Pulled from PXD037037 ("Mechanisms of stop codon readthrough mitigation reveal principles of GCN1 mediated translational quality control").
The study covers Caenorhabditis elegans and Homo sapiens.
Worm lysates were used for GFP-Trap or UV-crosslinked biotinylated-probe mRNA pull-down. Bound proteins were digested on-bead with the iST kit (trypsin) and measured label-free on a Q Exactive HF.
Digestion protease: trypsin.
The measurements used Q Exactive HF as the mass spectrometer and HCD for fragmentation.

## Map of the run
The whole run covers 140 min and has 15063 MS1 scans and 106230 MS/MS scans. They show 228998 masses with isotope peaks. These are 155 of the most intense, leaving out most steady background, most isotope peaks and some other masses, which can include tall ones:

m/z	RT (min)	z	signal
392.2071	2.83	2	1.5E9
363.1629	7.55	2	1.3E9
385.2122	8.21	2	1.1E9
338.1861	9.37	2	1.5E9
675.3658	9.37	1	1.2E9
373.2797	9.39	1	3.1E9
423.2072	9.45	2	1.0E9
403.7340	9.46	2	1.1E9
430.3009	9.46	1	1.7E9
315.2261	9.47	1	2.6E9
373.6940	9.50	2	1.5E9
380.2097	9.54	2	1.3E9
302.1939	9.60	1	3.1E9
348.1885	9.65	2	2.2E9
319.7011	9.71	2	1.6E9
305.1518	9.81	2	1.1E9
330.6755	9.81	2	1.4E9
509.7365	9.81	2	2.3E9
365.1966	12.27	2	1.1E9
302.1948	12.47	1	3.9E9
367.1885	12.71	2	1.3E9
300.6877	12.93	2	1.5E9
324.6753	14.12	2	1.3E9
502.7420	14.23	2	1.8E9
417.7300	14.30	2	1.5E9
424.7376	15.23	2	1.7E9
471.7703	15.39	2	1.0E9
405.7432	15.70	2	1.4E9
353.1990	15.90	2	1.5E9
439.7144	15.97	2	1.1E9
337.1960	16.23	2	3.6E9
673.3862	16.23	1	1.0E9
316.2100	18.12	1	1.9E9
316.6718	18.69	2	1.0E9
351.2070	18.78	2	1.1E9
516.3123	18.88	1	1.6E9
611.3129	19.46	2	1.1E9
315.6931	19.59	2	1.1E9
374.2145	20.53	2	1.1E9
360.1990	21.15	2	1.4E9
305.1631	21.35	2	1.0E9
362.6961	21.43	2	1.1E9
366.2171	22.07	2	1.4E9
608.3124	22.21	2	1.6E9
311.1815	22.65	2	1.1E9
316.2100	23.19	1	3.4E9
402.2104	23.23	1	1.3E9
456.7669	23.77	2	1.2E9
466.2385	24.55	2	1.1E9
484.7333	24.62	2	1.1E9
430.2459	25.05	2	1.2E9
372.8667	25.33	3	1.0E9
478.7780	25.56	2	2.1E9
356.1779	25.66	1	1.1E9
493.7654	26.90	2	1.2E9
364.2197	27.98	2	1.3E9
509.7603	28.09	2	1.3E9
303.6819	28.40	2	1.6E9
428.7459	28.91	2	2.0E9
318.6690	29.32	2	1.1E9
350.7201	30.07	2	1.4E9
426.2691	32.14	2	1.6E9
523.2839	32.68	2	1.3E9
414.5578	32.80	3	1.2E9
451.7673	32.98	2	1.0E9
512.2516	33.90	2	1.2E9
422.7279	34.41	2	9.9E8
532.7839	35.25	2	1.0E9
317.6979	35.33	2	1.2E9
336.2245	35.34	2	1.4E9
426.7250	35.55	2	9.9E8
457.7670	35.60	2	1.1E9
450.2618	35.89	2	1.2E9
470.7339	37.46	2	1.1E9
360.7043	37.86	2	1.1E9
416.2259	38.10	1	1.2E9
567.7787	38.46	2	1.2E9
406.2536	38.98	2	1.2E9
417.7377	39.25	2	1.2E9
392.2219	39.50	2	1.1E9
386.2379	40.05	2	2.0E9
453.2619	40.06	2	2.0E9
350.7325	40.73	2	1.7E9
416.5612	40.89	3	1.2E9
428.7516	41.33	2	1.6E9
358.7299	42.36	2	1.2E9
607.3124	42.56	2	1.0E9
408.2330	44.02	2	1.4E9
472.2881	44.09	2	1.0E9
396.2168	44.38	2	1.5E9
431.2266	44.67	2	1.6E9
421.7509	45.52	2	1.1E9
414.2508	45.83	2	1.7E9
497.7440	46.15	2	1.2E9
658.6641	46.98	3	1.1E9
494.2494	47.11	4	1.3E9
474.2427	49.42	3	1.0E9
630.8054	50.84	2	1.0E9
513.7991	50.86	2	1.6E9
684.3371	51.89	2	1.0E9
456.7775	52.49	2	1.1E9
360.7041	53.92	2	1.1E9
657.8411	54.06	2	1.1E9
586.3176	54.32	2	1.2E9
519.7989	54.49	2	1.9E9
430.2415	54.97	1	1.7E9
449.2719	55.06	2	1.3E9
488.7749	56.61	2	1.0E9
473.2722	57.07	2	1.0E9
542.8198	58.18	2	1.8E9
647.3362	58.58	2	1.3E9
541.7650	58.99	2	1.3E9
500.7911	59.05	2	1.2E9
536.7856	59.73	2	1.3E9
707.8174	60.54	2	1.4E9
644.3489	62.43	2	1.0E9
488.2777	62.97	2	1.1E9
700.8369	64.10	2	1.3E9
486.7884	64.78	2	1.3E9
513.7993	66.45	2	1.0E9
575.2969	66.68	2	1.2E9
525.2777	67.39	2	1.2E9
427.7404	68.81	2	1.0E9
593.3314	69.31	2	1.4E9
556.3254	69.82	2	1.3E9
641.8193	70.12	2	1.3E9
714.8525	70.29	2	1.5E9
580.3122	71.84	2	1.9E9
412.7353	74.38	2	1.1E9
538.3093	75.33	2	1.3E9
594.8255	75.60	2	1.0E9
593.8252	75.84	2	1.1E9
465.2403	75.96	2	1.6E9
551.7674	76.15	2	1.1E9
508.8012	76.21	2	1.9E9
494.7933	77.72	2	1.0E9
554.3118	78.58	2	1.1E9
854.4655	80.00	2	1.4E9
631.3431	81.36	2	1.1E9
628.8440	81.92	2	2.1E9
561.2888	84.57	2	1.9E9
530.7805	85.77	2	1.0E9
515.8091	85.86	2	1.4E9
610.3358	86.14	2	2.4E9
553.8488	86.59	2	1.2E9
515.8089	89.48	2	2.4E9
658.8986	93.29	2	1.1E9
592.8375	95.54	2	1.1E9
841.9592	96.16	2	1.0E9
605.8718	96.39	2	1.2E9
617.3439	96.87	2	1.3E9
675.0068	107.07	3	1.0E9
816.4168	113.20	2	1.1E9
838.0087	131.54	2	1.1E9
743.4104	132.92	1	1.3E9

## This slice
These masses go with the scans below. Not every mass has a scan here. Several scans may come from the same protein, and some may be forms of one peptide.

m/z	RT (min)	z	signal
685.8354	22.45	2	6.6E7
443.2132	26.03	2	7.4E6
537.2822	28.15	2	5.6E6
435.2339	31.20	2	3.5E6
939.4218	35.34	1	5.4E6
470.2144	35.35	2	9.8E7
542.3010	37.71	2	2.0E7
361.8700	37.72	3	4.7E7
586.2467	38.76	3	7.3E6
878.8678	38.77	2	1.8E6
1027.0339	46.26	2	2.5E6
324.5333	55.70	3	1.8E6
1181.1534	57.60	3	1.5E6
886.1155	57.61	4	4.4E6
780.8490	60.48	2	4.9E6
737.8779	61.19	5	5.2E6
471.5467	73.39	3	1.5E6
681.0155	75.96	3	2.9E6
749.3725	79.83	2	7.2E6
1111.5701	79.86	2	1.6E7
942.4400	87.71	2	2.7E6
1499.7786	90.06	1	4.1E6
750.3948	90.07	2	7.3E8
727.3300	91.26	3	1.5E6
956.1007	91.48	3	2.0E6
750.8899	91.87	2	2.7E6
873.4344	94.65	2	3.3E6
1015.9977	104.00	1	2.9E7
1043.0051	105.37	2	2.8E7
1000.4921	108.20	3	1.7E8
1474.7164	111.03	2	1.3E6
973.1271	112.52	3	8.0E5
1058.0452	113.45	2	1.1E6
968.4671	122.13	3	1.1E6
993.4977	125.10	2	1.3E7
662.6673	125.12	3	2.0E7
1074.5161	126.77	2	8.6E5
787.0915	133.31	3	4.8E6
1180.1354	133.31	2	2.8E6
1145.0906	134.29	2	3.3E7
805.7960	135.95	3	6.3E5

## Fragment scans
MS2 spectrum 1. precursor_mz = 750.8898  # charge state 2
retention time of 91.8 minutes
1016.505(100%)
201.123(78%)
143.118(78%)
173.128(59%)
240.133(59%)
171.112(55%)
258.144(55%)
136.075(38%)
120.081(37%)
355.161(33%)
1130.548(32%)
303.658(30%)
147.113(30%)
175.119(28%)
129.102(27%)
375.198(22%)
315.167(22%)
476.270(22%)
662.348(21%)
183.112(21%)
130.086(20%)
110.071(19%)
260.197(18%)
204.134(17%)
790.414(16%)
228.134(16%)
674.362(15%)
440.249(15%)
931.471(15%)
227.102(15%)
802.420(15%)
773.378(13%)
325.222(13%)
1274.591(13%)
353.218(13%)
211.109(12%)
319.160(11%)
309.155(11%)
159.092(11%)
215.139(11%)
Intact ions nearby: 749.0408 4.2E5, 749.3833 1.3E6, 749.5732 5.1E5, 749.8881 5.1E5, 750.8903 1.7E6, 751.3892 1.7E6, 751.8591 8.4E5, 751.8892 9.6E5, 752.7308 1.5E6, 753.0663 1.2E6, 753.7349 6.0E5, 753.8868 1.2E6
Top hit: GISLNPEQWSQ[Deamidated]LK (prob. 98%)
Fragment assignments:
- 147.113: y1
- 260.197: y2
- 476.270: y4
- 662.348: y5
- 790.414: y6
- 1016.505: y8
- 1130.548: y9
- 171.112: b2
- 258.144: b3
- 129.102: y1-H2O
- 130.086: y1-NH3
- 773.378: y6-NH3
- 240.133: b3-H2O
- 353.218: b4-H2O
- 143.118: a2
- 173.128: internal IS-CO
- 183.112: internal IS-H2O
- 201.123: internal IS
- 227.102: internal PE
- 228.134: internal LN
- 315.167: internal SLN
- 355.161: internal PEQ
- 159.092: imm(W)

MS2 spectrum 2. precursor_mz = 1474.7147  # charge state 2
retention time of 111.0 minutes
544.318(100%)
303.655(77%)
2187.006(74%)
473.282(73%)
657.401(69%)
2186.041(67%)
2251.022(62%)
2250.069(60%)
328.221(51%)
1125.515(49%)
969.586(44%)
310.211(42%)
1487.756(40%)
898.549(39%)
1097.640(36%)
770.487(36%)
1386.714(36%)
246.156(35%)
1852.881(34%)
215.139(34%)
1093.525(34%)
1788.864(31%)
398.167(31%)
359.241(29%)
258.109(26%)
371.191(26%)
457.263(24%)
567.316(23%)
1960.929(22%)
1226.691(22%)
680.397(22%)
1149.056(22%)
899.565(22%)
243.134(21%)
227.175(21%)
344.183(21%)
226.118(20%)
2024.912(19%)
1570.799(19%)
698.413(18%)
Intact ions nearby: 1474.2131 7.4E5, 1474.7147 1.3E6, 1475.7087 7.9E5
Top hit: LLTLEQPQGDSM[Oxidation]MTC[Carbamidomethyl]EQAQLLANLAR via the M+1 peak (prob. 50%); LLTLEQPQGDSMM[Oxidation]TC[Carbamidomethyl]EQAQLLANLAR via the M+1 peak (prob. 45%)
Localization is not certain.
Fragment assignments for the leading candidate:
- 246.156: y2
- 359.241: y3
- 473.282: y4
- 544.318: y5
- 657.401: y6
- 770.487: y7
- 898.549: y8
- 969.586: y9
- 1097.640: y10
- 1226.691: y11
- 1386.714: y12
- 1487.756: y13
- 1852.881: y16
- 2024.912: y18
- 1125.515: y20++
- 227.175: b2
- 328.221: b3
- 698.413: b6
- 1788.864: y16-CH4SO
- 1960.929: y18-CH4SO
- 2186.041: y20-CH4SO
- 1093.525: y20-CH4SO++
- 310.211: b3-H2O
- 680.397: b6-H2O
- 215.139: internal LT
- 226.118: internal QP
- 243.134: internal LE
- 258.109: internal EQ
- 344.183: internal TLE
- 371.191: internal LEQ
- 398.167: internal PQGD
- 457.263: internal LTLE

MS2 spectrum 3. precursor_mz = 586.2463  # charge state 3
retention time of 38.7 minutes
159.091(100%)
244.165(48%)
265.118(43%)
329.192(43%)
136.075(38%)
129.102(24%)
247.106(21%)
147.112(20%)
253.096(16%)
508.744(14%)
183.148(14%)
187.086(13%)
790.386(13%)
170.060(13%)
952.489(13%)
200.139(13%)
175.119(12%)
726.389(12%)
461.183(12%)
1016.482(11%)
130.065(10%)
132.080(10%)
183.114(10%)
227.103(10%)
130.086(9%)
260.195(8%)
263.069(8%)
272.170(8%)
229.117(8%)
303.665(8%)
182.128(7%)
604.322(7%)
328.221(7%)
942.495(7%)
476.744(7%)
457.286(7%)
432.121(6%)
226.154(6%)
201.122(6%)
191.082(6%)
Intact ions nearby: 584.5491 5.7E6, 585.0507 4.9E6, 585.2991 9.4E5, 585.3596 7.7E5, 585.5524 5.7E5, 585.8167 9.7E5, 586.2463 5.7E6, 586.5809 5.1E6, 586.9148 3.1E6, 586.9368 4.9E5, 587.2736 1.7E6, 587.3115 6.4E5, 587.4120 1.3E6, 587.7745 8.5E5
Top hit: EYWM[Oxidation]DPEGEM[Oxidation]KPGR (prob. 90%)
Fragment assignments:
- 175.119: y1
- 329.192: y3
- 457.286: y4
- 604.322: y5
- 790.386: y7
- 1016.482: y9
- 508.744: y9++
- 726.389: y7-CH4SO
- 952.489: y9-CH4SO
- 476.744: y9-CH4SO++
- 461.183: b3-H2O
- 265.118: a2
- 226.154: internal KP
- 227.103: internal PE
- 263.069: internal M[Oxidation]D
- 136.075: imm(Y)
- 159.091: imm(W)

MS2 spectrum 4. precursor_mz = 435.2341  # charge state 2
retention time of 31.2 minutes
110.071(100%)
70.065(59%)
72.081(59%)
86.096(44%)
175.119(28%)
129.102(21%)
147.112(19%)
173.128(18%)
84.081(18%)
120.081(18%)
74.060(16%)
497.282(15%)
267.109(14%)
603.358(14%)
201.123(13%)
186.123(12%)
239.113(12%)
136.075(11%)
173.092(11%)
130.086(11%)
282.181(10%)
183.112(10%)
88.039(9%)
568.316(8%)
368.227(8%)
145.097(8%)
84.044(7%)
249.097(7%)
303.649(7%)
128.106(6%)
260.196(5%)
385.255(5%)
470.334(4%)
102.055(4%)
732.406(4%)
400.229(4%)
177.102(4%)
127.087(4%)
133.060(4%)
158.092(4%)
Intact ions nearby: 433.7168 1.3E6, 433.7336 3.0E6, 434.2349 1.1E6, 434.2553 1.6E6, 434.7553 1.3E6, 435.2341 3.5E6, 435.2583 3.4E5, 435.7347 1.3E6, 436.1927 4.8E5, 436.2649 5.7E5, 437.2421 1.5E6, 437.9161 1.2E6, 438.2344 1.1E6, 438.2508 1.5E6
Top hit: HEAFPLR (prob. 98%)
Fragment assignments:
- 175.119: y1
- 385.255: y3
- 603.358: y5
- 732.406: y6
- 267.109: b2
- 158.092: y1-NH3
- 368.227: y3-NH3
- 249.097: b2-H2O
- 239.113: a2
- 70.065: imm(P)
- 84.044: imm(E-H2O)
- 86.096: imm(L/I)
- 102.055: imm(E)
- 110.071: imm(H)
- 120.081: imm(F)

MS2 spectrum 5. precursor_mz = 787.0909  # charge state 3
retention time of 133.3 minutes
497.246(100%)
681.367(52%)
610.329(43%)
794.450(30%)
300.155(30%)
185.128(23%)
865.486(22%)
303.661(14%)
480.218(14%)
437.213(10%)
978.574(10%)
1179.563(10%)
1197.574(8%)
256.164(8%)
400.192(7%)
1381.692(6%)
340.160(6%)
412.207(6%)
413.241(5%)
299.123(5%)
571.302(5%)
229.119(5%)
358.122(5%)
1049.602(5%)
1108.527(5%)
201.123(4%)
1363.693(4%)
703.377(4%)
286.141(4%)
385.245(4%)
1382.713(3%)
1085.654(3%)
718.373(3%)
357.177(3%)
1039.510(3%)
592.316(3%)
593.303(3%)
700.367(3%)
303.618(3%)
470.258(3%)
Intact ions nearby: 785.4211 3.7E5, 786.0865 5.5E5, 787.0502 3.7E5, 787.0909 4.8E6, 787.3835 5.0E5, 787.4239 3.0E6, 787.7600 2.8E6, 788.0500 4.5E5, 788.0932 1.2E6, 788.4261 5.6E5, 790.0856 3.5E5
Top hit: ALDLGTFTGYSALALALALPAD[Dehydrated]GR (prob. 85%)
Fragment assignments:
- 400.192: y4
- 497.246: y5
- 610.329: y6
- 681.367: y7
- 794.450: y8
- 865.486: y9
- 978.574: y10
- 1049.602: y11
- 185.128: b2
- 300.155: b3
- 413.241: b4
- 470.258: b5
- 571.302: b6
- 718.373: b7
- 1039.510: b10
- 1197.574: b12
- 1381.692: b14
- 480.218: y5-NH3
- 592.316: y6-H2O
- 593.303: y6-NH3
- 700.367: b7-H2O
- 1108.527: b11-H2O
- 1179.563: b12-H2O
- 1363.693: b14-H2O
- 385.245: a4
- 201.123: internal LD-CO
- 229.119: internal LD
- 256.164: internal ALA
- 286.141: internal DLG

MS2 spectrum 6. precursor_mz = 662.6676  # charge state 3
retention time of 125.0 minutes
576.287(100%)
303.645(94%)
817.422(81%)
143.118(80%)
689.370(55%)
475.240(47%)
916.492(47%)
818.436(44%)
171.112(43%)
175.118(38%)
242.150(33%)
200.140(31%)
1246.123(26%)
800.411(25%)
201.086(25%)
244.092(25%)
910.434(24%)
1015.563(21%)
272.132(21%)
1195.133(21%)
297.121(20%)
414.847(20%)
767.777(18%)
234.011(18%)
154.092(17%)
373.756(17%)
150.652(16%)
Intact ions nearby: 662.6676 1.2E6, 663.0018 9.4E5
Top hit: GLAEDIENEVVQITWNR (prob. 99%)
Fragment assignments:
- 175.118: y1
- 475.240: y3
- 576.287: y4
- 689.370: y5
- 817.422: y6
- 916.492: y7
- 1015.563: y8
- 171.112: b2
- 242.150: b3
- 272.132: y2-NH3
- 143.118: a2
- 201.086: internal AE
- 244.092: internal EN

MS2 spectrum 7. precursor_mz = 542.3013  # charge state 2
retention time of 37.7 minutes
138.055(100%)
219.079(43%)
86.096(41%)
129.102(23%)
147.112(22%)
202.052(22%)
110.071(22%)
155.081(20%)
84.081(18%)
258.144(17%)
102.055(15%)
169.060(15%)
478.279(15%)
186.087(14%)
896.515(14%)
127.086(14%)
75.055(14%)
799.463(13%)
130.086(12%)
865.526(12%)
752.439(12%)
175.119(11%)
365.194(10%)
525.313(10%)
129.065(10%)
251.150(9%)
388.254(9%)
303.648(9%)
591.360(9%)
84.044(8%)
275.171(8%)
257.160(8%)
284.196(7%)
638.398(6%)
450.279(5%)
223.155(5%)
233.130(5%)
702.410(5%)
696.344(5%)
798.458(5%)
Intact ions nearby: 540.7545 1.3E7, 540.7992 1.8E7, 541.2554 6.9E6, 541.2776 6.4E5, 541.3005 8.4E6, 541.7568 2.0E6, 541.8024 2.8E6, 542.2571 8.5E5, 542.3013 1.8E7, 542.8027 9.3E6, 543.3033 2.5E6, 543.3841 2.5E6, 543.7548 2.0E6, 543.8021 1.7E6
Top hit: AM[Oxidation]INLHIQK (prob. 99%)
Fragment assignments:
- 147.112: y1
- 275.171: y2
- 388.254: y3
- 525.313: y4
- 638.398: y5
- 752.439: y6
- 865.526: y7
- 219.079: b2
- 696.344: b6
- 129.102: y1-H2O
- 130.086: y1-NH3
- 257.160: y2-H2O
- 258.144: y2-NH3
- 155.081: b2-CH4SO
- 365.194: internal NLH
- 478.279: internal INLH
- 84.044: imm(Q-NH3)
- 84.081: imm(K-NH3)
- 86.096: imm(L/I)
- 110.071: imm(H)

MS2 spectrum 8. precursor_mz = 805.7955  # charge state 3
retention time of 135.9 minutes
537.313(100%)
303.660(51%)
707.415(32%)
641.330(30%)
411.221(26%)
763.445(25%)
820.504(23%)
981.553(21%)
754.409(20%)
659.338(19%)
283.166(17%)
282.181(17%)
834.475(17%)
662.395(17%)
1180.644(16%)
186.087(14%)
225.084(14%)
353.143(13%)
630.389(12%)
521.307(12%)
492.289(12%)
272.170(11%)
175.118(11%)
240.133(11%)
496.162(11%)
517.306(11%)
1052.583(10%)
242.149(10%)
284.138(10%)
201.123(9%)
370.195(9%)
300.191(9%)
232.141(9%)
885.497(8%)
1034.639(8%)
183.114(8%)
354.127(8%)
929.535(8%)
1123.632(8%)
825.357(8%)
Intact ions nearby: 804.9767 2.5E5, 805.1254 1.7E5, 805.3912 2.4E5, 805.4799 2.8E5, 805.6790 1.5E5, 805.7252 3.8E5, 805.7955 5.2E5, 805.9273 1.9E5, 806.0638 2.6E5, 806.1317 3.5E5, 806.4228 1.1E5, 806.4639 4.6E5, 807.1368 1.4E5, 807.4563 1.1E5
Top hit: LSVPAALALGSAALGAAFATGLFLGR (prob. 90%)
Fragment assignments:
- 175.118: y1
- 232.141: y2
- 492.289: y4
- 662.395: y6
- 763.445: y7
- 834.475: y8
- 981.553: y9
- 1052.583: y10
- 1123.632: y11
- 1180.644: y12
- 201.123: b2
- 300.191: b3
- 183.114: b2-H2O
- 282.181: b3-H2O
- 521.307: b6-H2O
- 240.133: internal PAA
- 242.149: internal ALG

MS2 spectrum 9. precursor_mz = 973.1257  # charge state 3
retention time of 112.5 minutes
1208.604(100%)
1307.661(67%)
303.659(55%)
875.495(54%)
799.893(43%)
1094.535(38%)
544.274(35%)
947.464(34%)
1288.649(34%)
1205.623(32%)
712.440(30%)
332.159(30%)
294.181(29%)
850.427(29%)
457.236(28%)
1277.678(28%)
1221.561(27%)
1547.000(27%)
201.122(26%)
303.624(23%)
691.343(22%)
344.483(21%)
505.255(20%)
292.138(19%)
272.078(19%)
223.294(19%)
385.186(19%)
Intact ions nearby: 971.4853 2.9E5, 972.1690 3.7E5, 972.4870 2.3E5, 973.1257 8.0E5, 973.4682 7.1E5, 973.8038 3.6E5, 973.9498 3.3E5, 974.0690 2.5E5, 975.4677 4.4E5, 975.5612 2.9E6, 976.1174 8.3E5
Top hit: VRLETIYIC[Carbamidomethyl]GVDEM[Oxidation]STQDVFSYFK via the M+1 peak (prob. 85%); VRLETIYIC[Carbamidomethyl]GVDEM[Oxidation]STQ[Deamidated]DVFSYFK (prob. 5%)
A deamidated peptide is hard to tell from a heavier isotope of the unmodified one.
Fragment assignments for the leading candidate:
- 294.181: y2
- 457.236: y3
- 544.274: y4
- 691.343: y5
- 1221.561: y10
- 712.440: b6
- 875.495: b7
- 1205.623: b10

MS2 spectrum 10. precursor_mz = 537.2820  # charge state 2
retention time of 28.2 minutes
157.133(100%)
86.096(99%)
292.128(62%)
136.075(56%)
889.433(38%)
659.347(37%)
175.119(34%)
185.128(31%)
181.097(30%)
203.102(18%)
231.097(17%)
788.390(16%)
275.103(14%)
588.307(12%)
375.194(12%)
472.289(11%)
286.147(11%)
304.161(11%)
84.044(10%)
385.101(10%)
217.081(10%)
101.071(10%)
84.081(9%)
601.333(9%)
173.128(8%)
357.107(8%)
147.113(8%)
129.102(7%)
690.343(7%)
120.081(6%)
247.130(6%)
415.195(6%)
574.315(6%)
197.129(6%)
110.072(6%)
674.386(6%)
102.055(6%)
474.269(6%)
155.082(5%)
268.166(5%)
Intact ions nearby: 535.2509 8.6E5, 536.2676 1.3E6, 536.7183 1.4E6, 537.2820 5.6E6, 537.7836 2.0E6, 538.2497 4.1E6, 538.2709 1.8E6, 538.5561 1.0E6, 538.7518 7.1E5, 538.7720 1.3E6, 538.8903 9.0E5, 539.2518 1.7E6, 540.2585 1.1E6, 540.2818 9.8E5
Top hit: AITEANVAER (prob. 99%)
Fragment assignments:
- 175.119: y1
- 304.161: y2
- 375.194: y3
- 474.269: y4
- 588.307: y5
- 659.347: y6
- 788.390: y7
- 889.433: y8
- 185.128: b2
- 286.147: y2-H2O
- 268.166: b3-H2O
- 157.133: a2
- 203.102: internal TE-CO
- 231.097: internal TE
- 84.044: imm(E-H2O)
- 86.096: imm(L/I)
- 102.055: imm(E)

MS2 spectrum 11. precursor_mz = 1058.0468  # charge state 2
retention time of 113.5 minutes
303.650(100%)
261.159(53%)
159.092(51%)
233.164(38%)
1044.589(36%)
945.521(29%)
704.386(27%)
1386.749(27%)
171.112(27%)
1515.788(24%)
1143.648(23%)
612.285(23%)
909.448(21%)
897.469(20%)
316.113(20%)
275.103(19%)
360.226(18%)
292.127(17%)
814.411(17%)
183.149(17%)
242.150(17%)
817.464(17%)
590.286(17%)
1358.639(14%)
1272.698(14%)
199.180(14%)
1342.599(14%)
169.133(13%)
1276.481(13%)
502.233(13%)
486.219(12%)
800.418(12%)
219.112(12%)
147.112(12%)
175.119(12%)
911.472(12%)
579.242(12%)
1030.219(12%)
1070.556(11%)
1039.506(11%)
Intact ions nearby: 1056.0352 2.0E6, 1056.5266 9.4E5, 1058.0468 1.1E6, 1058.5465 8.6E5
Top hit: GLAEDIENEVVQITWNRK via the M+1 peak (prob. 99%)
Fragment assignments:
- 147.112: y1
- 704.386: y5
- 817.464: y6
- 945.521: y7
- 1044.589: y8
- 1143.648: y9
- 1272.698: y10
- 1386.749: y11
- 1515.788: y12
- 171.112: b2
- 242.150: b3
- 486.219: b5
- 316.113: internal AED
- 159.092: imm(W)

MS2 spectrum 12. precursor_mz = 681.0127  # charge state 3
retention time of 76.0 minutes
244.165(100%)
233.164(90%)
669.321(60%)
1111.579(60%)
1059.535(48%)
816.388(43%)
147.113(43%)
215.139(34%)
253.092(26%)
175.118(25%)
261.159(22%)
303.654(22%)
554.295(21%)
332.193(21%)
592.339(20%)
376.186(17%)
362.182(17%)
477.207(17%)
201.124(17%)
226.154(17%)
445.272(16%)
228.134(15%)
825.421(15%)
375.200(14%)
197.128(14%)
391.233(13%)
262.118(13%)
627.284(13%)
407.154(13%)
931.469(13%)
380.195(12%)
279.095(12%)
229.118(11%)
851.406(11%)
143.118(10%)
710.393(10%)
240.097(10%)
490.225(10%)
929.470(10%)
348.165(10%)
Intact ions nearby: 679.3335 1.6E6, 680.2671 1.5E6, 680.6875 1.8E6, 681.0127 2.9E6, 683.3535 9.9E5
Top hit: ELHDLFNLPHDRPYFK (prob. 90%)
Fragment assignments:
- 147.113: y1
- 554.295: y4
- 710.393: y5
- 825.421: y6
- 1059.535: y8
- 380.195: b3
- 362.182: b3-H2O
- 477.207: b4-H2O
- 851.406: b7-H2O
- 215.139: a2
- 375.200: internal LFN
- 376.186: internal DLF
- 490.225: internal DLFN

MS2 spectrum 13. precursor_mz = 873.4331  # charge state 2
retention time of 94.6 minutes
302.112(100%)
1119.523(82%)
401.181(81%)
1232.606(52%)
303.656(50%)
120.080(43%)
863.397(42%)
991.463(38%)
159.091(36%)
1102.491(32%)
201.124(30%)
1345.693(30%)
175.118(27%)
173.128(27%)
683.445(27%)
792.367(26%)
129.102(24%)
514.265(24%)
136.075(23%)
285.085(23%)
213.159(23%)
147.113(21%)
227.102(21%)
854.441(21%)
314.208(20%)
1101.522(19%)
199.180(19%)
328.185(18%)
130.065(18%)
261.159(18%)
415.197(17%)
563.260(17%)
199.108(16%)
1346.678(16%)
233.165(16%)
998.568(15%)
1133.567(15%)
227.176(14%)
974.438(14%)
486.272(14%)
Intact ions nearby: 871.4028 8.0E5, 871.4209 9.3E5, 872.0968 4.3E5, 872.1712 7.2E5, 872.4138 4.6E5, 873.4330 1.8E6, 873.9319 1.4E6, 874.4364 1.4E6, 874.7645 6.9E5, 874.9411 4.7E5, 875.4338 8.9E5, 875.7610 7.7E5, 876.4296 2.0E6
Top hit: WDVLIQQATQC[Carbamidomethyl]LN[Deamidated]R (prob. 95%)
Fragment assignments:
- 175.118: y1
- 563.260: y4
- 792.367: y6
- 863.397: y7
- 991.463: y8
- 1119.523: y9
- 1232.606: y10
- 1345.693: y11
- 302.112: b2
- 401.181: b3
- 514.265: b4
- 974.438: y8-NH3
- 1101.522: y9-H2O
- 1102.491: y9-NH3
- 486.272: a4
- 199.180: internal LI-CO
- 213.159: internal VL
- 227.176: internal LI
- 328.185: internal DVL
- 159.091: imm(W)

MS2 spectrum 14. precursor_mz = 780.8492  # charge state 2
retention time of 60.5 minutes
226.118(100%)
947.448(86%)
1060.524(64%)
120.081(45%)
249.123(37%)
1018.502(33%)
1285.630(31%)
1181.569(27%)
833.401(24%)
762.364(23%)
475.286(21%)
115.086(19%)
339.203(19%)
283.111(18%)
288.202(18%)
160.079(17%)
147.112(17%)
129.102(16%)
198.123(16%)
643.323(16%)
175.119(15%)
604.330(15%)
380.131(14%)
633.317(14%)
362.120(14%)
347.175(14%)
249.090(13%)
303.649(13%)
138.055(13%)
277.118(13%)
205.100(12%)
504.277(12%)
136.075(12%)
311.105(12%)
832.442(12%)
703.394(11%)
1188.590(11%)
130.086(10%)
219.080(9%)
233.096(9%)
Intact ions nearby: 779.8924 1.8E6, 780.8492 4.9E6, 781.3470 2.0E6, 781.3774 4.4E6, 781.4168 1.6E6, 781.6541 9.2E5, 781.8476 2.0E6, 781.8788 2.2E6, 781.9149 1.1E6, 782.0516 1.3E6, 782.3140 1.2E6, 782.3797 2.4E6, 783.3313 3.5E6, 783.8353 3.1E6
Top hit: MTM[Oxidation]YADEVESQLK (prob. 75%); M[Oxidation]TMYADEVESQLK (prob. 25%)
Localization is not certain.
Fragment assignments for the leading candidate:
- 147.112: y1
- 475.286: y4
- 604.330: y5
- 703.394: y6
- 832.442: y7
- 1018.502: y9
- 1181.569: y10
- 233.096: b2
- 380.131: b3
- 129.102: y1-H2O
- 130.086: y1-NH3
- 362.120: b3-H2O
- 205.100: a2
- 136.075: imm(Y)
Looks chimeric with: FEPQINAEESEIR (2+), giving y1 175.119, b2 277.118, y2 288.202, y4 504.277, y5 633.317, y6 762.364, y7 833.401, y8 947.448, y9 1060.524, y10 1188.590, y11 1285.630

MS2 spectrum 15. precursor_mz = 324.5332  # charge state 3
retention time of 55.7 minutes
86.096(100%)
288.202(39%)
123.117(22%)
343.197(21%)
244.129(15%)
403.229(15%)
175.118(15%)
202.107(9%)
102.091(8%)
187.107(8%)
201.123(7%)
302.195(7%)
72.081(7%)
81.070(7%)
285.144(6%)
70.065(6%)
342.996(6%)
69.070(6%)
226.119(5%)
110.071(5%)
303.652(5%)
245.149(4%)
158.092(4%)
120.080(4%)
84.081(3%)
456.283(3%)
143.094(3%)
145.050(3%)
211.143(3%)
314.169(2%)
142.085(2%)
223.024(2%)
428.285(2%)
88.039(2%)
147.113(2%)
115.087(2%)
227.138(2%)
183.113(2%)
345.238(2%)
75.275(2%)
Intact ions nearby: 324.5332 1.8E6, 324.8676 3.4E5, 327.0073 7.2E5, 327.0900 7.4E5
Top hit: GK[Carboxymethyl]VLIDIR (prob. 75%)
Fragment assignments:
- 175.118: y1
- 288.202: y2
- 403.229: y3
- 244.129: b2
- 343.197: b3
- 456.283: b4
- 158.092: y1-NH3
- 226.119: b2-H2O
- 428.285: a4
- 72.081: imm(V)
- 86.096: imm(L/I)
- 88.039: imm(D)

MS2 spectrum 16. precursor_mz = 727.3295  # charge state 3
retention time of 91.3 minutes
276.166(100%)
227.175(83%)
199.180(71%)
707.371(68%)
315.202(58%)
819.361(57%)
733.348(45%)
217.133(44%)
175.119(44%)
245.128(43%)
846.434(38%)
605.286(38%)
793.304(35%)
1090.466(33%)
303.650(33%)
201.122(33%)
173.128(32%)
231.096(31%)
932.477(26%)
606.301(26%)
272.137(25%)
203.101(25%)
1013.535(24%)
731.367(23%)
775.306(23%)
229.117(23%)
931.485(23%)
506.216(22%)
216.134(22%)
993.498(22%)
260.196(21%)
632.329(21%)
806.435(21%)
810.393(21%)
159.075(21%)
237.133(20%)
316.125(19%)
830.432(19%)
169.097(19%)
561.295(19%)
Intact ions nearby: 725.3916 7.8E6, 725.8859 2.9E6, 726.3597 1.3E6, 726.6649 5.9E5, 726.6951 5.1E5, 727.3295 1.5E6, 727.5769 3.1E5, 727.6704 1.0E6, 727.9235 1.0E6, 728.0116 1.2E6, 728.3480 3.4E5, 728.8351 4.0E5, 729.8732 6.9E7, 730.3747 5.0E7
Top hit: ETYHFDPEAPFLQVDDTR (prob. 90%)
Fragment assignments:
- 175.119: y1
- 276.166: y2
- 506.216: y4
- 605.286: y5
- 733.348: y6
- 846.434: y7
- 993.498: y8
- 231.096: b2
- 793.304: b6
- 1090.466: b9
- 775.306: b6-H2O
- 203.101: a2

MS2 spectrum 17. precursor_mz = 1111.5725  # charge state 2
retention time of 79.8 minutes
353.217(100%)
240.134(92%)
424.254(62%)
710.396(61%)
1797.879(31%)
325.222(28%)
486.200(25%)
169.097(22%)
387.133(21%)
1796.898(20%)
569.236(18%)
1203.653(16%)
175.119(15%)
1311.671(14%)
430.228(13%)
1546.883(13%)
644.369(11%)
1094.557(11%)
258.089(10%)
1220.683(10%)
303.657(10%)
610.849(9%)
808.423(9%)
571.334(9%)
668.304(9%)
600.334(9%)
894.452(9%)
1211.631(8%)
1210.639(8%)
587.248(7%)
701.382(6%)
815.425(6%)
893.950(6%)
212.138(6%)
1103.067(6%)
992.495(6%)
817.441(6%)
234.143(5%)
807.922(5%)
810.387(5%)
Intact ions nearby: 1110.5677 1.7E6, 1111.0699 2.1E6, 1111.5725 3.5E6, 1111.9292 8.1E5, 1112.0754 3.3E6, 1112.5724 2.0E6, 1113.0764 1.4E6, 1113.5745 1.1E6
Top hit: VVTC[Carbamidomethyl]EVDAQPPELGRPLWR (prob. 90%)
Fragment assignments:
- 175.119: y1
- 571.334: y4
- 1220.683: y10
- 610.849: y10++
- 710.396: y12++
- 817.441: y14++
- 1203.653: y10-NH3
- 1103.067: precursor-NH3++

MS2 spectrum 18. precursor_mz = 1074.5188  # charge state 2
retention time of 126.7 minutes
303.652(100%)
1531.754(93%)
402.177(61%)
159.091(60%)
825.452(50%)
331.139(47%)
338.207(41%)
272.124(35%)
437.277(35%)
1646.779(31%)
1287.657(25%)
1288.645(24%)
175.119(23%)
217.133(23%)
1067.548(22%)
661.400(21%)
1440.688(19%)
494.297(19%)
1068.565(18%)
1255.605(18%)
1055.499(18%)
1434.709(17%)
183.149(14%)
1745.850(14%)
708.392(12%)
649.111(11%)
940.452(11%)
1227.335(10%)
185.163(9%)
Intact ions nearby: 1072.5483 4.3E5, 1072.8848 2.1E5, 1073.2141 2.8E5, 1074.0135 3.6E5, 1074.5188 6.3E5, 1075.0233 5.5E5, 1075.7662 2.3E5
Top hit: SGWAVDPFGYSSTMPYLLR via the M+1 peak (prob. 99%)
Fragment assignments:
- 175.119: y1
- 661.400: y5
- 1067.548: y9
- 1434.709: y12
- 1531.754: y13
- 1646.779: y14
- 1745.850: y15
- 331.139: b3
- 402.177: b4
- 159.091: imm(W)

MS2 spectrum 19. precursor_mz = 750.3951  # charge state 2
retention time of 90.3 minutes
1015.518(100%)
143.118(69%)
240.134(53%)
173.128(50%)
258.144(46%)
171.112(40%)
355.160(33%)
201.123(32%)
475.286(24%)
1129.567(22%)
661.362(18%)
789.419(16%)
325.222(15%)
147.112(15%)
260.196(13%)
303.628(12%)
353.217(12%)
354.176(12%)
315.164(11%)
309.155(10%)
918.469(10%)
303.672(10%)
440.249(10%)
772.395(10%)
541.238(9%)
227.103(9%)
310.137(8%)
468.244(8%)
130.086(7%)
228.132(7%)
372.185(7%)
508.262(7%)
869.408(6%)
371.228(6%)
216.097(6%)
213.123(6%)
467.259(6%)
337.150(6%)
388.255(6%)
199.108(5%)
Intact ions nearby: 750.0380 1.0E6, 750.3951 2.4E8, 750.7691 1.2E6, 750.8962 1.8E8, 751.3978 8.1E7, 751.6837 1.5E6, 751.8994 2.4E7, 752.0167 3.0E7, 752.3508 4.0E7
Compared with scan 1, this peptide measures about 0.99 Da lighter. Recurring here: that scan's b2, b3, y1 and y2. Shifted by that mass: scan 1's y4 to 475.286, y5 to 661.362, y6 to 789.419, y8 to 1015.518, y9 to 1129.567.
Top hit: GISLNPEQWSQLK (prob. 99%)
Fragment assignments:
- 147.112: y1
- 260.196: y2
- 388.255: y3
- 475.286: y4
- 661.362: y5
- 789.419: y6
- 918.469: y7
- 1015.518: y8
- 508.262: y8++
- 1129.567: y9
- 171.112: b2
- 258.144: b3
- 371.228: b4
- 130.086: y1-NH3
- 772.395: y6-NH3
- 240.134: b3-H2O
- 353.217: b4-H2O
- 467.259: b5-H2O
- 468.244: b5-NH3
- 143.118: a2
- 173.128: internal IS-CO
- 199.108: internal PE-CO
- 201.123: internal IS
- 216.097: internal SQ
- 227.103: internal PE
- 228.132: internal LN
- 315.164: internal SLN
- 337.150: internal PEQ-H2O
- 355.160: internal PEQ
- 541.238: internal PEQW

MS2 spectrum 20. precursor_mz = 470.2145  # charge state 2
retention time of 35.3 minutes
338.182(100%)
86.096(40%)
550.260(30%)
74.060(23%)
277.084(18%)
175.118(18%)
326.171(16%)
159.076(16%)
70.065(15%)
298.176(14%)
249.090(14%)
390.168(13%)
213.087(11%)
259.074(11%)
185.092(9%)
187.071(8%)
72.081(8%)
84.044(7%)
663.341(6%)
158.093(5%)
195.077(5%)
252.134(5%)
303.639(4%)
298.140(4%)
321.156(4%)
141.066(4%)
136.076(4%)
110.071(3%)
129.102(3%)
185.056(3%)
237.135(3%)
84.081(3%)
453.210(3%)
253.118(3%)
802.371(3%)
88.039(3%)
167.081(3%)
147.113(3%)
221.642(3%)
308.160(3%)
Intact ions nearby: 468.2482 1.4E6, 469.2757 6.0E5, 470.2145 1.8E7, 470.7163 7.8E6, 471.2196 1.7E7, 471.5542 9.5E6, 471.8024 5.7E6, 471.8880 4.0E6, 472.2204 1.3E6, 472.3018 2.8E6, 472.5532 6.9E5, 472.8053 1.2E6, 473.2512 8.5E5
Top hit: M[Oxidation]ELPDYR (prob. 99%)
Fragment assignments:
- 175.118: y1
- 338.182: y2
- 453.210: y3
- 550.260: y4
- 663.341: y5
- 277.084: b2
- 390.168: b3
- 158.093: y1-NH3
- 321.156: y2-NH3
- 213.087: b2-CH4SO
- 259.074: b2-H2O
- 326.171: b3-CH4SO
- 249.090: a2
- 70.065: imm(P)
- 84.044: imm(E-H2O)
- 86.096: imm(L/I)
- 88.039: imm(D)
- 136.076: imm(Y)

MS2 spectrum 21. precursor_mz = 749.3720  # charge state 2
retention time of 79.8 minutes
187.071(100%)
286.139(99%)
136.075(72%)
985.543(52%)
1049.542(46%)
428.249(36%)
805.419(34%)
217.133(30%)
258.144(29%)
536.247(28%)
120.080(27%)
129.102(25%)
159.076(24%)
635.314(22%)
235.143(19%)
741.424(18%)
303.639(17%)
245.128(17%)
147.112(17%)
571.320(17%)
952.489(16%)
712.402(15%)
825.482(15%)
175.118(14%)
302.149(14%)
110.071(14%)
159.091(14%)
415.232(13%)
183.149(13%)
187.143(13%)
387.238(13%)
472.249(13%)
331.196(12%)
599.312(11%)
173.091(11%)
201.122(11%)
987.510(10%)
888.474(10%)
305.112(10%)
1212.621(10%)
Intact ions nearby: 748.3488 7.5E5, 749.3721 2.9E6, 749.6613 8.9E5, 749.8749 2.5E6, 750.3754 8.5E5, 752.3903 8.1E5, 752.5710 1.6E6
Top hit: GEVYPFGIVGM[Oxidation]ANK (prob. 99%)
Fragment assignments:
- 147.112: y1
- 536.247: y5
- 635.314: y6
- 805.419: y8
- 952.489: y9
- 1049.542: y10
- 187.071: b2
- 286.139: b3
- 129.102: y1-H2O
- 415.232: y4-CH4SO
- 472.249: y5-CH4SO
- 571.320: y6-CH4SO
- 741.424: y8-CH4SO
- 985.543: y10-CH4SO
- 159.076: a2
- 258.144: a3
- 217.133: internal PF-CO
- 245.128: internal PF
- 302.149: internal PFG
- 120.080: imm(F)
- 136.075: imm(Y)

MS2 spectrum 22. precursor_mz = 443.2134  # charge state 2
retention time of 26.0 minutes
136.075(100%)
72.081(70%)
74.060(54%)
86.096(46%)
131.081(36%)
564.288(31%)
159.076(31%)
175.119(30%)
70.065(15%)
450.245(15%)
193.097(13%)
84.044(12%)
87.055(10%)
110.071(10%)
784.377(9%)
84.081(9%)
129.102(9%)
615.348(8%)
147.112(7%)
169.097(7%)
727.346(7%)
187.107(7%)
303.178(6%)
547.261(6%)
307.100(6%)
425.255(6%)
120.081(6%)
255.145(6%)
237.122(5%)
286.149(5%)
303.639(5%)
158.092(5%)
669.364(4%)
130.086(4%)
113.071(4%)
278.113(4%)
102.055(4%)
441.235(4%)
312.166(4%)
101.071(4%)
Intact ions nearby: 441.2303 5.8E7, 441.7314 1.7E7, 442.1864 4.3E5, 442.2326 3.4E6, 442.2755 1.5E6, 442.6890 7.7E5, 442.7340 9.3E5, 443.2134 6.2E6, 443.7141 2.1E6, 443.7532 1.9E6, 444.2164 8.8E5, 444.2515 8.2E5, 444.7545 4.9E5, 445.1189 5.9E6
Top hit: TGYNFQR (prob. 99%)
Fragment assignments:
- 175.119: y1
- 303.178: y2
- 450.245: y3
- 564.288: y4
- 727.346: y5
- 784.377: y6
- 159.076: b2
- 158.092: y1-NH3
- 286.149: y2-NH3
- 547.261: y4-NH3
- 74.060: a1
- 131.081: a2
- 278.113: internal YN
- 84.044: imm(Q-NH3)
- 87.055: imm(N)
- 101.071: imm(Q)
- 120.081: imm(F)
- 136.075: imm(Y)

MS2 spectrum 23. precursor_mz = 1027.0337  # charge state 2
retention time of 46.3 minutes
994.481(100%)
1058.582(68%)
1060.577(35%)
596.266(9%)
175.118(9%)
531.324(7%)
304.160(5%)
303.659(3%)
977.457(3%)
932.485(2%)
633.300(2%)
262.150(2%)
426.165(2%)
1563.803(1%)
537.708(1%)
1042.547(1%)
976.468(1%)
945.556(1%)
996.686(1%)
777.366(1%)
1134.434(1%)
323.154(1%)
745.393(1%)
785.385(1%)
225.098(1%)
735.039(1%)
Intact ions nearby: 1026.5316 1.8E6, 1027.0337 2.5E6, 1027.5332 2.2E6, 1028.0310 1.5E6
Top hit: unassigned

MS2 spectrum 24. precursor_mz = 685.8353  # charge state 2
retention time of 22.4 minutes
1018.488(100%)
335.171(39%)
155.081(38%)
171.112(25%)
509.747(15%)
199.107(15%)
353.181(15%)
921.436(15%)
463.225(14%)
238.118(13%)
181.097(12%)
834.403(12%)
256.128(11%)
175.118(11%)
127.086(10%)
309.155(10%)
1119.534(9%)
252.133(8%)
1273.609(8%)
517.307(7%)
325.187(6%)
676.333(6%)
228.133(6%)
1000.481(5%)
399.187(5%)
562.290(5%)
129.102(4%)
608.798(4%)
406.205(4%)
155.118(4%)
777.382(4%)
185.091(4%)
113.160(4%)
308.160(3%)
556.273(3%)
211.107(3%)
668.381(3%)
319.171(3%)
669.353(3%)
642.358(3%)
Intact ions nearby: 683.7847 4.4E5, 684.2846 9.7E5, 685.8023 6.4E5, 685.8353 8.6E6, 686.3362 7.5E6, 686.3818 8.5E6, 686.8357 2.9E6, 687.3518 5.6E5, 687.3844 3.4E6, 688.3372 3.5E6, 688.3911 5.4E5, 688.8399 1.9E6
Top hit: PGPTPSGTNVGSSGR (prob. 99%)
Fragment assignments:
- 175.118: y1
- 319.171: y3
- 406.205: y4
- 463.225: y5
- 562.290: y6
- 676.333: y7
- 777.382: y8
- 834.403: y9
- 921.436: y10
- 1018.488: y11
- 509.747: y11++
- 1119.534: y12
- 608.798: y13++
- 1273.609: y14
- 155.081: b2
- 252.133: b3
- 353.181: b4
- 1000.481: y11-H2O
- 335.171: b4-H2O
- 127.086: a2
- 325.187: a4
- 171.112: internal PT-CO
- 181.097: internal PT-H2O
- 185.091: internal PS
- 199.107: internal PT
- 238.118: internal GPT-H2O
- 256.128: internal GPT
- 556.273: internal PSGTNV

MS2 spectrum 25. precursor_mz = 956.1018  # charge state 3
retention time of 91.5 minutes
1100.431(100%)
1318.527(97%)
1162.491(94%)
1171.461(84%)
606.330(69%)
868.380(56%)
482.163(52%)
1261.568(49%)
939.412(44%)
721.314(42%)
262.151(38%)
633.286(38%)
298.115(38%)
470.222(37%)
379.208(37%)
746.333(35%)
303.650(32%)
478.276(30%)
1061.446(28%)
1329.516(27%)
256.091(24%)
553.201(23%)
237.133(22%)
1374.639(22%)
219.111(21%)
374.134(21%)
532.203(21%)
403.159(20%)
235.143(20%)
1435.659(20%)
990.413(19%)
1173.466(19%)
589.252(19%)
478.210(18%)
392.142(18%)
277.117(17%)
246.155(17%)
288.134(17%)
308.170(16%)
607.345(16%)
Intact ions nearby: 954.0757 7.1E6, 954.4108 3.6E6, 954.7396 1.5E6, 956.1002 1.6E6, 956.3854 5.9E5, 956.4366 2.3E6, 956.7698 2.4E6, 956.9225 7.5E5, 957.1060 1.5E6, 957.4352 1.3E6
Top hit: no reliable match

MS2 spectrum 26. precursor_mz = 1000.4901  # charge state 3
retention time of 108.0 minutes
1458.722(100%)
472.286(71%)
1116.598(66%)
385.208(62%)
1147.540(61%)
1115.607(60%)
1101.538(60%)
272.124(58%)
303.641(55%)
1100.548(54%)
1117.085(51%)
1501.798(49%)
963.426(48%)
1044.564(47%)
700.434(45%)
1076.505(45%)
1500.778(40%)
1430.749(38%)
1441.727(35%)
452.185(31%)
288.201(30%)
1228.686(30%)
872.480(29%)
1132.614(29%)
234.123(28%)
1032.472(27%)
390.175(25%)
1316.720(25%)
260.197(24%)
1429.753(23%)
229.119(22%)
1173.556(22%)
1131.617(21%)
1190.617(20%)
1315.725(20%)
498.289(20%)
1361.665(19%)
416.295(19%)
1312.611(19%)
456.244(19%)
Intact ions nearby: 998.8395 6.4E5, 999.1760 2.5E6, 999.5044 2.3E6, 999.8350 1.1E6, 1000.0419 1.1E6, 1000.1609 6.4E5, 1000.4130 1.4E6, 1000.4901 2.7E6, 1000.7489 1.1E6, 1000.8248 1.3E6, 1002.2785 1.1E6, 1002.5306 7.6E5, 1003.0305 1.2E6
Top hit: VEESGEHVILGTGELYLDC[Carbamidomethyl]VMHDLRK (prob. 60%)
Fragment assignments:
- 416.295: y3
- 1173.556: y9
- 1116.598: y19++
- 229.119: b2
Looks chimeric with: AAELIANSLATAGDGLIELR (2+), giving b3 272.124, y2 288.201, b4 385.208, b5 498.289, y6 700.434, y8 872.480, y10 1044.564, y11 1115.607, y12 1228.686, y13 1315.725

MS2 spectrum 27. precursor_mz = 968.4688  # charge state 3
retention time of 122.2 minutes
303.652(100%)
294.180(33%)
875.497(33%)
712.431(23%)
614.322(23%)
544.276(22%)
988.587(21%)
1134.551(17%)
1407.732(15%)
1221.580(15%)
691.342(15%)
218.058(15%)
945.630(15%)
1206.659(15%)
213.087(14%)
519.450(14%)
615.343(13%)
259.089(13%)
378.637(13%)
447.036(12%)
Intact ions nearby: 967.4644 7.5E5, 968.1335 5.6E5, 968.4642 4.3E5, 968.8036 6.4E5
Top hit: VRLETIYIC[Carbamidomethyl]GVDEMSTQDVFSYFK via the M+3 peak (prob. 90%)
Fragment assignments:
- 294.180: y2
- 544.276: y4
- 691.342: y5
- 1134.551: y9
- 1221.580: y10
- 712.431: b6
- 875.497: b7
- 988.587: b8
- 218.058: internal C[Carbamidomethyl]G

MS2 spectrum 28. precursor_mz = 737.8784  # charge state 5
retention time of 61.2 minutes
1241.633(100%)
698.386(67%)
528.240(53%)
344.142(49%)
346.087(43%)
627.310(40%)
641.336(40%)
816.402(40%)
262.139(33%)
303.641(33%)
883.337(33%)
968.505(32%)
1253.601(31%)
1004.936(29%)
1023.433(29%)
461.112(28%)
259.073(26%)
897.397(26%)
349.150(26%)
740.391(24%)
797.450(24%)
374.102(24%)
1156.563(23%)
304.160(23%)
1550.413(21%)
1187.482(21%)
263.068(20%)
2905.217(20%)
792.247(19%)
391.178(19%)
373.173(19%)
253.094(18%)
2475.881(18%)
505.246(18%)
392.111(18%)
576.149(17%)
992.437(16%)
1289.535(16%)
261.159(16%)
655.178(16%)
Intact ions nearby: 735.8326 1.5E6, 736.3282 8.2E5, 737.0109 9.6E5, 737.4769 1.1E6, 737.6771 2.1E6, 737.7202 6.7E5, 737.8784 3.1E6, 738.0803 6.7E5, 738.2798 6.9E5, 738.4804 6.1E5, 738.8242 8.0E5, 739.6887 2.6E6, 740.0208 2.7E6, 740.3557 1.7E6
Top hit: DLDEM[Oxidation]DDDDDDDDVGDHDDDHPGMEVVLHEDK via the M+2 peak (prob. 90%)
Fragment assignments:
- 262.139: y2
- 391.178: y3
- 528.240: y4
- 641.336: y5
- 740.391: y6
- 968.505: y8
- 1156.563: y10
- 1253.601: y11
- 627.310: y11++
- 1187.482: y21++
- 344.142: b3
- 373.173: y3-H2O
- 346.087: internal DDD
- 374.102: internal DEM[Oxidation]-H2O
- 392.111: internal DEM[Oxidation]
- 461.112: internal DDDD

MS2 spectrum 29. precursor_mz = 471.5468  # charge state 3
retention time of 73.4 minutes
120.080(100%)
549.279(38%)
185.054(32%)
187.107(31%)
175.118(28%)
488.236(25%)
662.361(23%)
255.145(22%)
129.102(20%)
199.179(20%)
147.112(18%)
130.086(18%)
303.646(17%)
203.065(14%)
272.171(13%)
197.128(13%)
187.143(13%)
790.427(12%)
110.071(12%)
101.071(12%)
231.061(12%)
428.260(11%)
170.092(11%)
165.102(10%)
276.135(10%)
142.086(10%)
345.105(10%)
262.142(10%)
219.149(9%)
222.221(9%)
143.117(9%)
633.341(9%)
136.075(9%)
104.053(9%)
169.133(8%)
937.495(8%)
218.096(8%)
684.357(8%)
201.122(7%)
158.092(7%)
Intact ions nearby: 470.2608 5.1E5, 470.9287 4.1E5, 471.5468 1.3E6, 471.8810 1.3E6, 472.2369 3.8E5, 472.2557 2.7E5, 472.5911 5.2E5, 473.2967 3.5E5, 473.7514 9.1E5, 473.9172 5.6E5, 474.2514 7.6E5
Top hit: DDNMFQIGK[Carboxymethyl]MR (prob. 70%)
Fragment assignments:
- 175.118: y1
- 549.279: y4
- 662.361: y5
- 790.427: y6
- 937.495: y7
- 231.061: b2
- 345.105: b3
- 158.092: y1-NH3
- 203.065: a2
- 101.071: imm(Q)
- 104.053: imm(M)
- 120.080: imm(F)

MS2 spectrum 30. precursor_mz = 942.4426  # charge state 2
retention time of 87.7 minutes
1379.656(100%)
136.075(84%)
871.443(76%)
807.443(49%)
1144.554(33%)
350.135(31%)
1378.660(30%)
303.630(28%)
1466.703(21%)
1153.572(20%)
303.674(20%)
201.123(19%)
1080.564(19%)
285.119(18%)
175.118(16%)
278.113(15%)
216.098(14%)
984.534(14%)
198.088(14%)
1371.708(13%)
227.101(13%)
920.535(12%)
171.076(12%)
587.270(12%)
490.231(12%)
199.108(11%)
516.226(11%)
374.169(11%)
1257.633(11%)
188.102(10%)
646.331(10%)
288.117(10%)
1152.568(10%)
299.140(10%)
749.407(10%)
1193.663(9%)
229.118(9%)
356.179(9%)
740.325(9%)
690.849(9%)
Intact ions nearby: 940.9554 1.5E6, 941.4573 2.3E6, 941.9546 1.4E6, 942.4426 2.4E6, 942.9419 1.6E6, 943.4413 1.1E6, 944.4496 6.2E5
Top hit: DAYYNLC[Carbamidomethyl]LPQRPNM[Oxidation]I (prob. 99%)
Fragment assignments:
- 490.231: y4
- 646.331: y5
- 871.443: y7
- 984.534: y8
- 1144.554: y9
- 1257.633: y10
- 1371.708: y11
- 350.135: b3
- 740.325: b6
- 807.443: y7-CH4SO
- 1080.564: y9-CH4SO
- 136.075: imm(Y)

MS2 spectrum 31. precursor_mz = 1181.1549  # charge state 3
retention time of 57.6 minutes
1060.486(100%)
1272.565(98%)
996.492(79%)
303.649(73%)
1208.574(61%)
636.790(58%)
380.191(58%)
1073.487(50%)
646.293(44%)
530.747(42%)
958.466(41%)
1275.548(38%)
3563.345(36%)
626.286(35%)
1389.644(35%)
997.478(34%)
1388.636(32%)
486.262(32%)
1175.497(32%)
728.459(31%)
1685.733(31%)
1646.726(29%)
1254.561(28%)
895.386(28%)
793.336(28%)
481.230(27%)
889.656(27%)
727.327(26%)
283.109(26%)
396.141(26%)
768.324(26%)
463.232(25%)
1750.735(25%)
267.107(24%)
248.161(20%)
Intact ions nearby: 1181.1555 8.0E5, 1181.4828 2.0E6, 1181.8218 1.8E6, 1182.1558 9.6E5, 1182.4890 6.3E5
Top hit: IEHTYTGGVDSDLGEAM[Oxidation]SDC[Carbamidomethyl]DPDGPLM[Oxidation]C[Carbamidomethyl]HTTK (prob. 90%)
Fragment assignments:
- 248.161: y2
- 486.262: y4
- 646.293: y5
- 793.336: y6
- 1060.486: y9
- 530.747: y9++
- 1175.497: y10
- 1272.565: y11
- 636.790: y11++
- 380.191: b3
- 958.466: b9
- 1073.487: b10
- 1275.548: b12
- 1388.636: b13
- 996.492: y9-CH4SO
- 1208.574: y11-CH4SO
- 1254.561: y11-H2O
- 463.232: b4-H2O
- 626.286: b5-H2O
- 727.327: b6-H2O
- 267.107: internal EH
- 1389.644: b13 13C

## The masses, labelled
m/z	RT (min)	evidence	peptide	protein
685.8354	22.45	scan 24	PGPTPSGTNVGSSGR	SEC61B
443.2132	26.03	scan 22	TGYNFQR	PLRG1
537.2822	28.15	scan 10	AITEANVAER	MAN2A2
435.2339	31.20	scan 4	HEAFPLR	MAN2A2
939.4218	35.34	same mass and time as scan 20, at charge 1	M[Oxidation]ELPDYR	NDUFB3
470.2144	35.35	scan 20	M[Oxidation]ELPDYR	NDUFB3
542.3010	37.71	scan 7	AM[Oxidation]INLHIQK	CISD1
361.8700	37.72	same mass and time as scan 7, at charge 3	AM[Oxidation]INLHIQK	CISD1
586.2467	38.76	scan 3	EYWM[Oxidation]DPEGEM[Oxidation]KPGR	SUB1
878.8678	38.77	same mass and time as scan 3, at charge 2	EYWM[Oxidation]DPEGEM[Oxidation]KPGR	SUB1
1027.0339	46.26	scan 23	unknown	-
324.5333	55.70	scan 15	GK[Carboxymethyl]VLIDIR (uncertain)	SUB1, if the peptide is right
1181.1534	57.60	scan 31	IEHTYTGGVDSDLGEAM[Oxidation]SDC[Carbamidomethyl]DPDGPLM[Oxidation]C[Carbamidomethyl]HTTK	EFTUD2
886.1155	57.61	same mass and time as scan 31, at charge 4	IEHTYTGGVDSDLGEAM[Oxidation]SDC[Carbamidomethyl]DPDGPLM[Oxidation]C[Carbamidomethyl]HTTK	EFTUD2
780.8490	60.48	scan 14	MTM[Oxidation]YADEVESQLK (site uncertain)	NCBP3
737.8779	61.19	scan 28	DLDEM[Oxidation]DDDDDDDDVGDHDDDHPGMEVVLHEDK via the M+2 peak	EFTUD2
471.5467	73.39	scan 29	DDNMFQIGK[Carboxymethyl]MR (uncertain)	SUB1, if the peptide is right
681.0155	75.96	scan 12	ELHDLFNLPHDRPYFK	UFSP2
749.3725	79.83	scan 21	GEVYPFGIVGM[Oxidation]ANK	CSDE1
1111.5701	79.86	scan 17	VVTC[Carbamidomethyl]EVDAQPPELGRPLWR	COMTD1
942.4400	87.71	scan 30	DAYYNLC[Carbamidomethyl]LPQRPNM[Oxidation]I	UFSP2
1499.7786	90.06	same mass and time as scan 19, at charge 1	GISLNPEQWSQLK	SUB1
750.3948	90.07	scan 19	GISLNPEQWSQLK	SUB1
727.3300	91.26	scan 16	ETYHFDPEAPFLQVDDTR	MAN2A2
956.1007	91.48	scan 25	unknown	-
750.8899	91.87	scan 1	GISLNPEQWSQ[Deamidated]LK	SUB1
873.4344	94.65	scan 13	WDVLIQQATQC[Carbamidomethyl]LN[Deamidated]R	HNRNPUL1
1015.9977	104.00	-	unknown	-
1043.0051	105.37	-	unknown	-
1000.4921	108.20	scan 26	VEESGEHVILGTGELYLDC[Carbamidomethyl]VMHDLRK (uncertain)	EFTUD2, if the peptide is right
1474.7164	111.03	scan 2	LLTLEQPQGDSM[Oxidation]MTC[Carbamidomethyl]EQAQLLANLAR via the M+1 peak (site uncertain)	COMTD1
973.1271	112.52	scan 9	VRLETIYIC[Carbamidomethyl]GVDEM[Oxidation]STQDVFSYFK via the M+1 peak	NCBP3
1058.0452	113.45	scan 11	GLAEDIENEVVQITWNRK via the M+1 peak	EFTUD2
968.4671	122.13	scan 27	VRLETIYIC[Carbamidomethyl]GVDEMSTQDVFSYFK via the M+3 peak	NCBP3
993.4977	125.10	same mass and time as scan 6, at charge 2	GLAEDIENEVVQITWNR	EFTUD2
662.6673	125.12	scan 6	GLAEDIENEVVQITWNR	EFTUD2
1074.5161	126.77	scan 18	SGWAVDPFGYSSTMPYLLR via the M+1 peak	MAN2A2
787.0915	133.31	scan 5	ALDLGTFTGYSALALALALPAD[Dehydrated]GR	COMTD1
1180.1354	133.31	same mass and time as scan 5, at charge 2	ALDLGTFTGYSALALALALPAD[Dehydrated]GR	COMTD1
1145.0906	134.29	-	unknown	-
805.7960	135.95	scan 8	LSVPAALALGSAALGAAFATGLFLGR	COMTD1

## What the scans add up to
- Scans 1, 3 and 19: 2 peptides of Activated RNA polymerase II transcriptional coactivator p15 (SUB1, P53999, Homo sapiens). These scans cover residues 87-100 and 102-114 of its 127 residues. Scans 15 and 29 may belong here too.
- Scans 2, 5, 8 and 17: 4 peptides of Catechol O-methyltransferase domain-containing protein 1 (COMTD1, Q86VU5, Homo sapiens). These scans cover residues 8-33, 74-99 and 106-148 of its 262 residues.
- Scans 4, 10, 16 and 18: 4 peptides of Alpha-mannosidase 2x (MAN2A2, P49641, Homo sapiens). These scans cover residues 284-302, 390-399, 612-629 and 748-754 of its 1150 residues.
- Scans 6, 11, 28 and 31: 4 peptides of 116 kDa U5 small nuclear ribonucleoprotein component (EFTUD2, Q15029, Homo sapiens). These scans cover residues 32-63, 449-480 and 695-712 of its 972 residues. Scan 26 may belong here too.
- Scans 9, 14 and 27: 2 peptides of Nuclear cap-binding protein subunit 3 (NCBP3, Q53F19, Homo sapiens). These scans cover residues 123-146 and 422-434 of its 620 residues.
- Scans 12 and 30: 2 peptides of Ufm1-specific protease 2 (UFSP2, Q9NUQ7, Homo sapiens). These scans cover residues 229-244 and 455-469 of its 469 residues.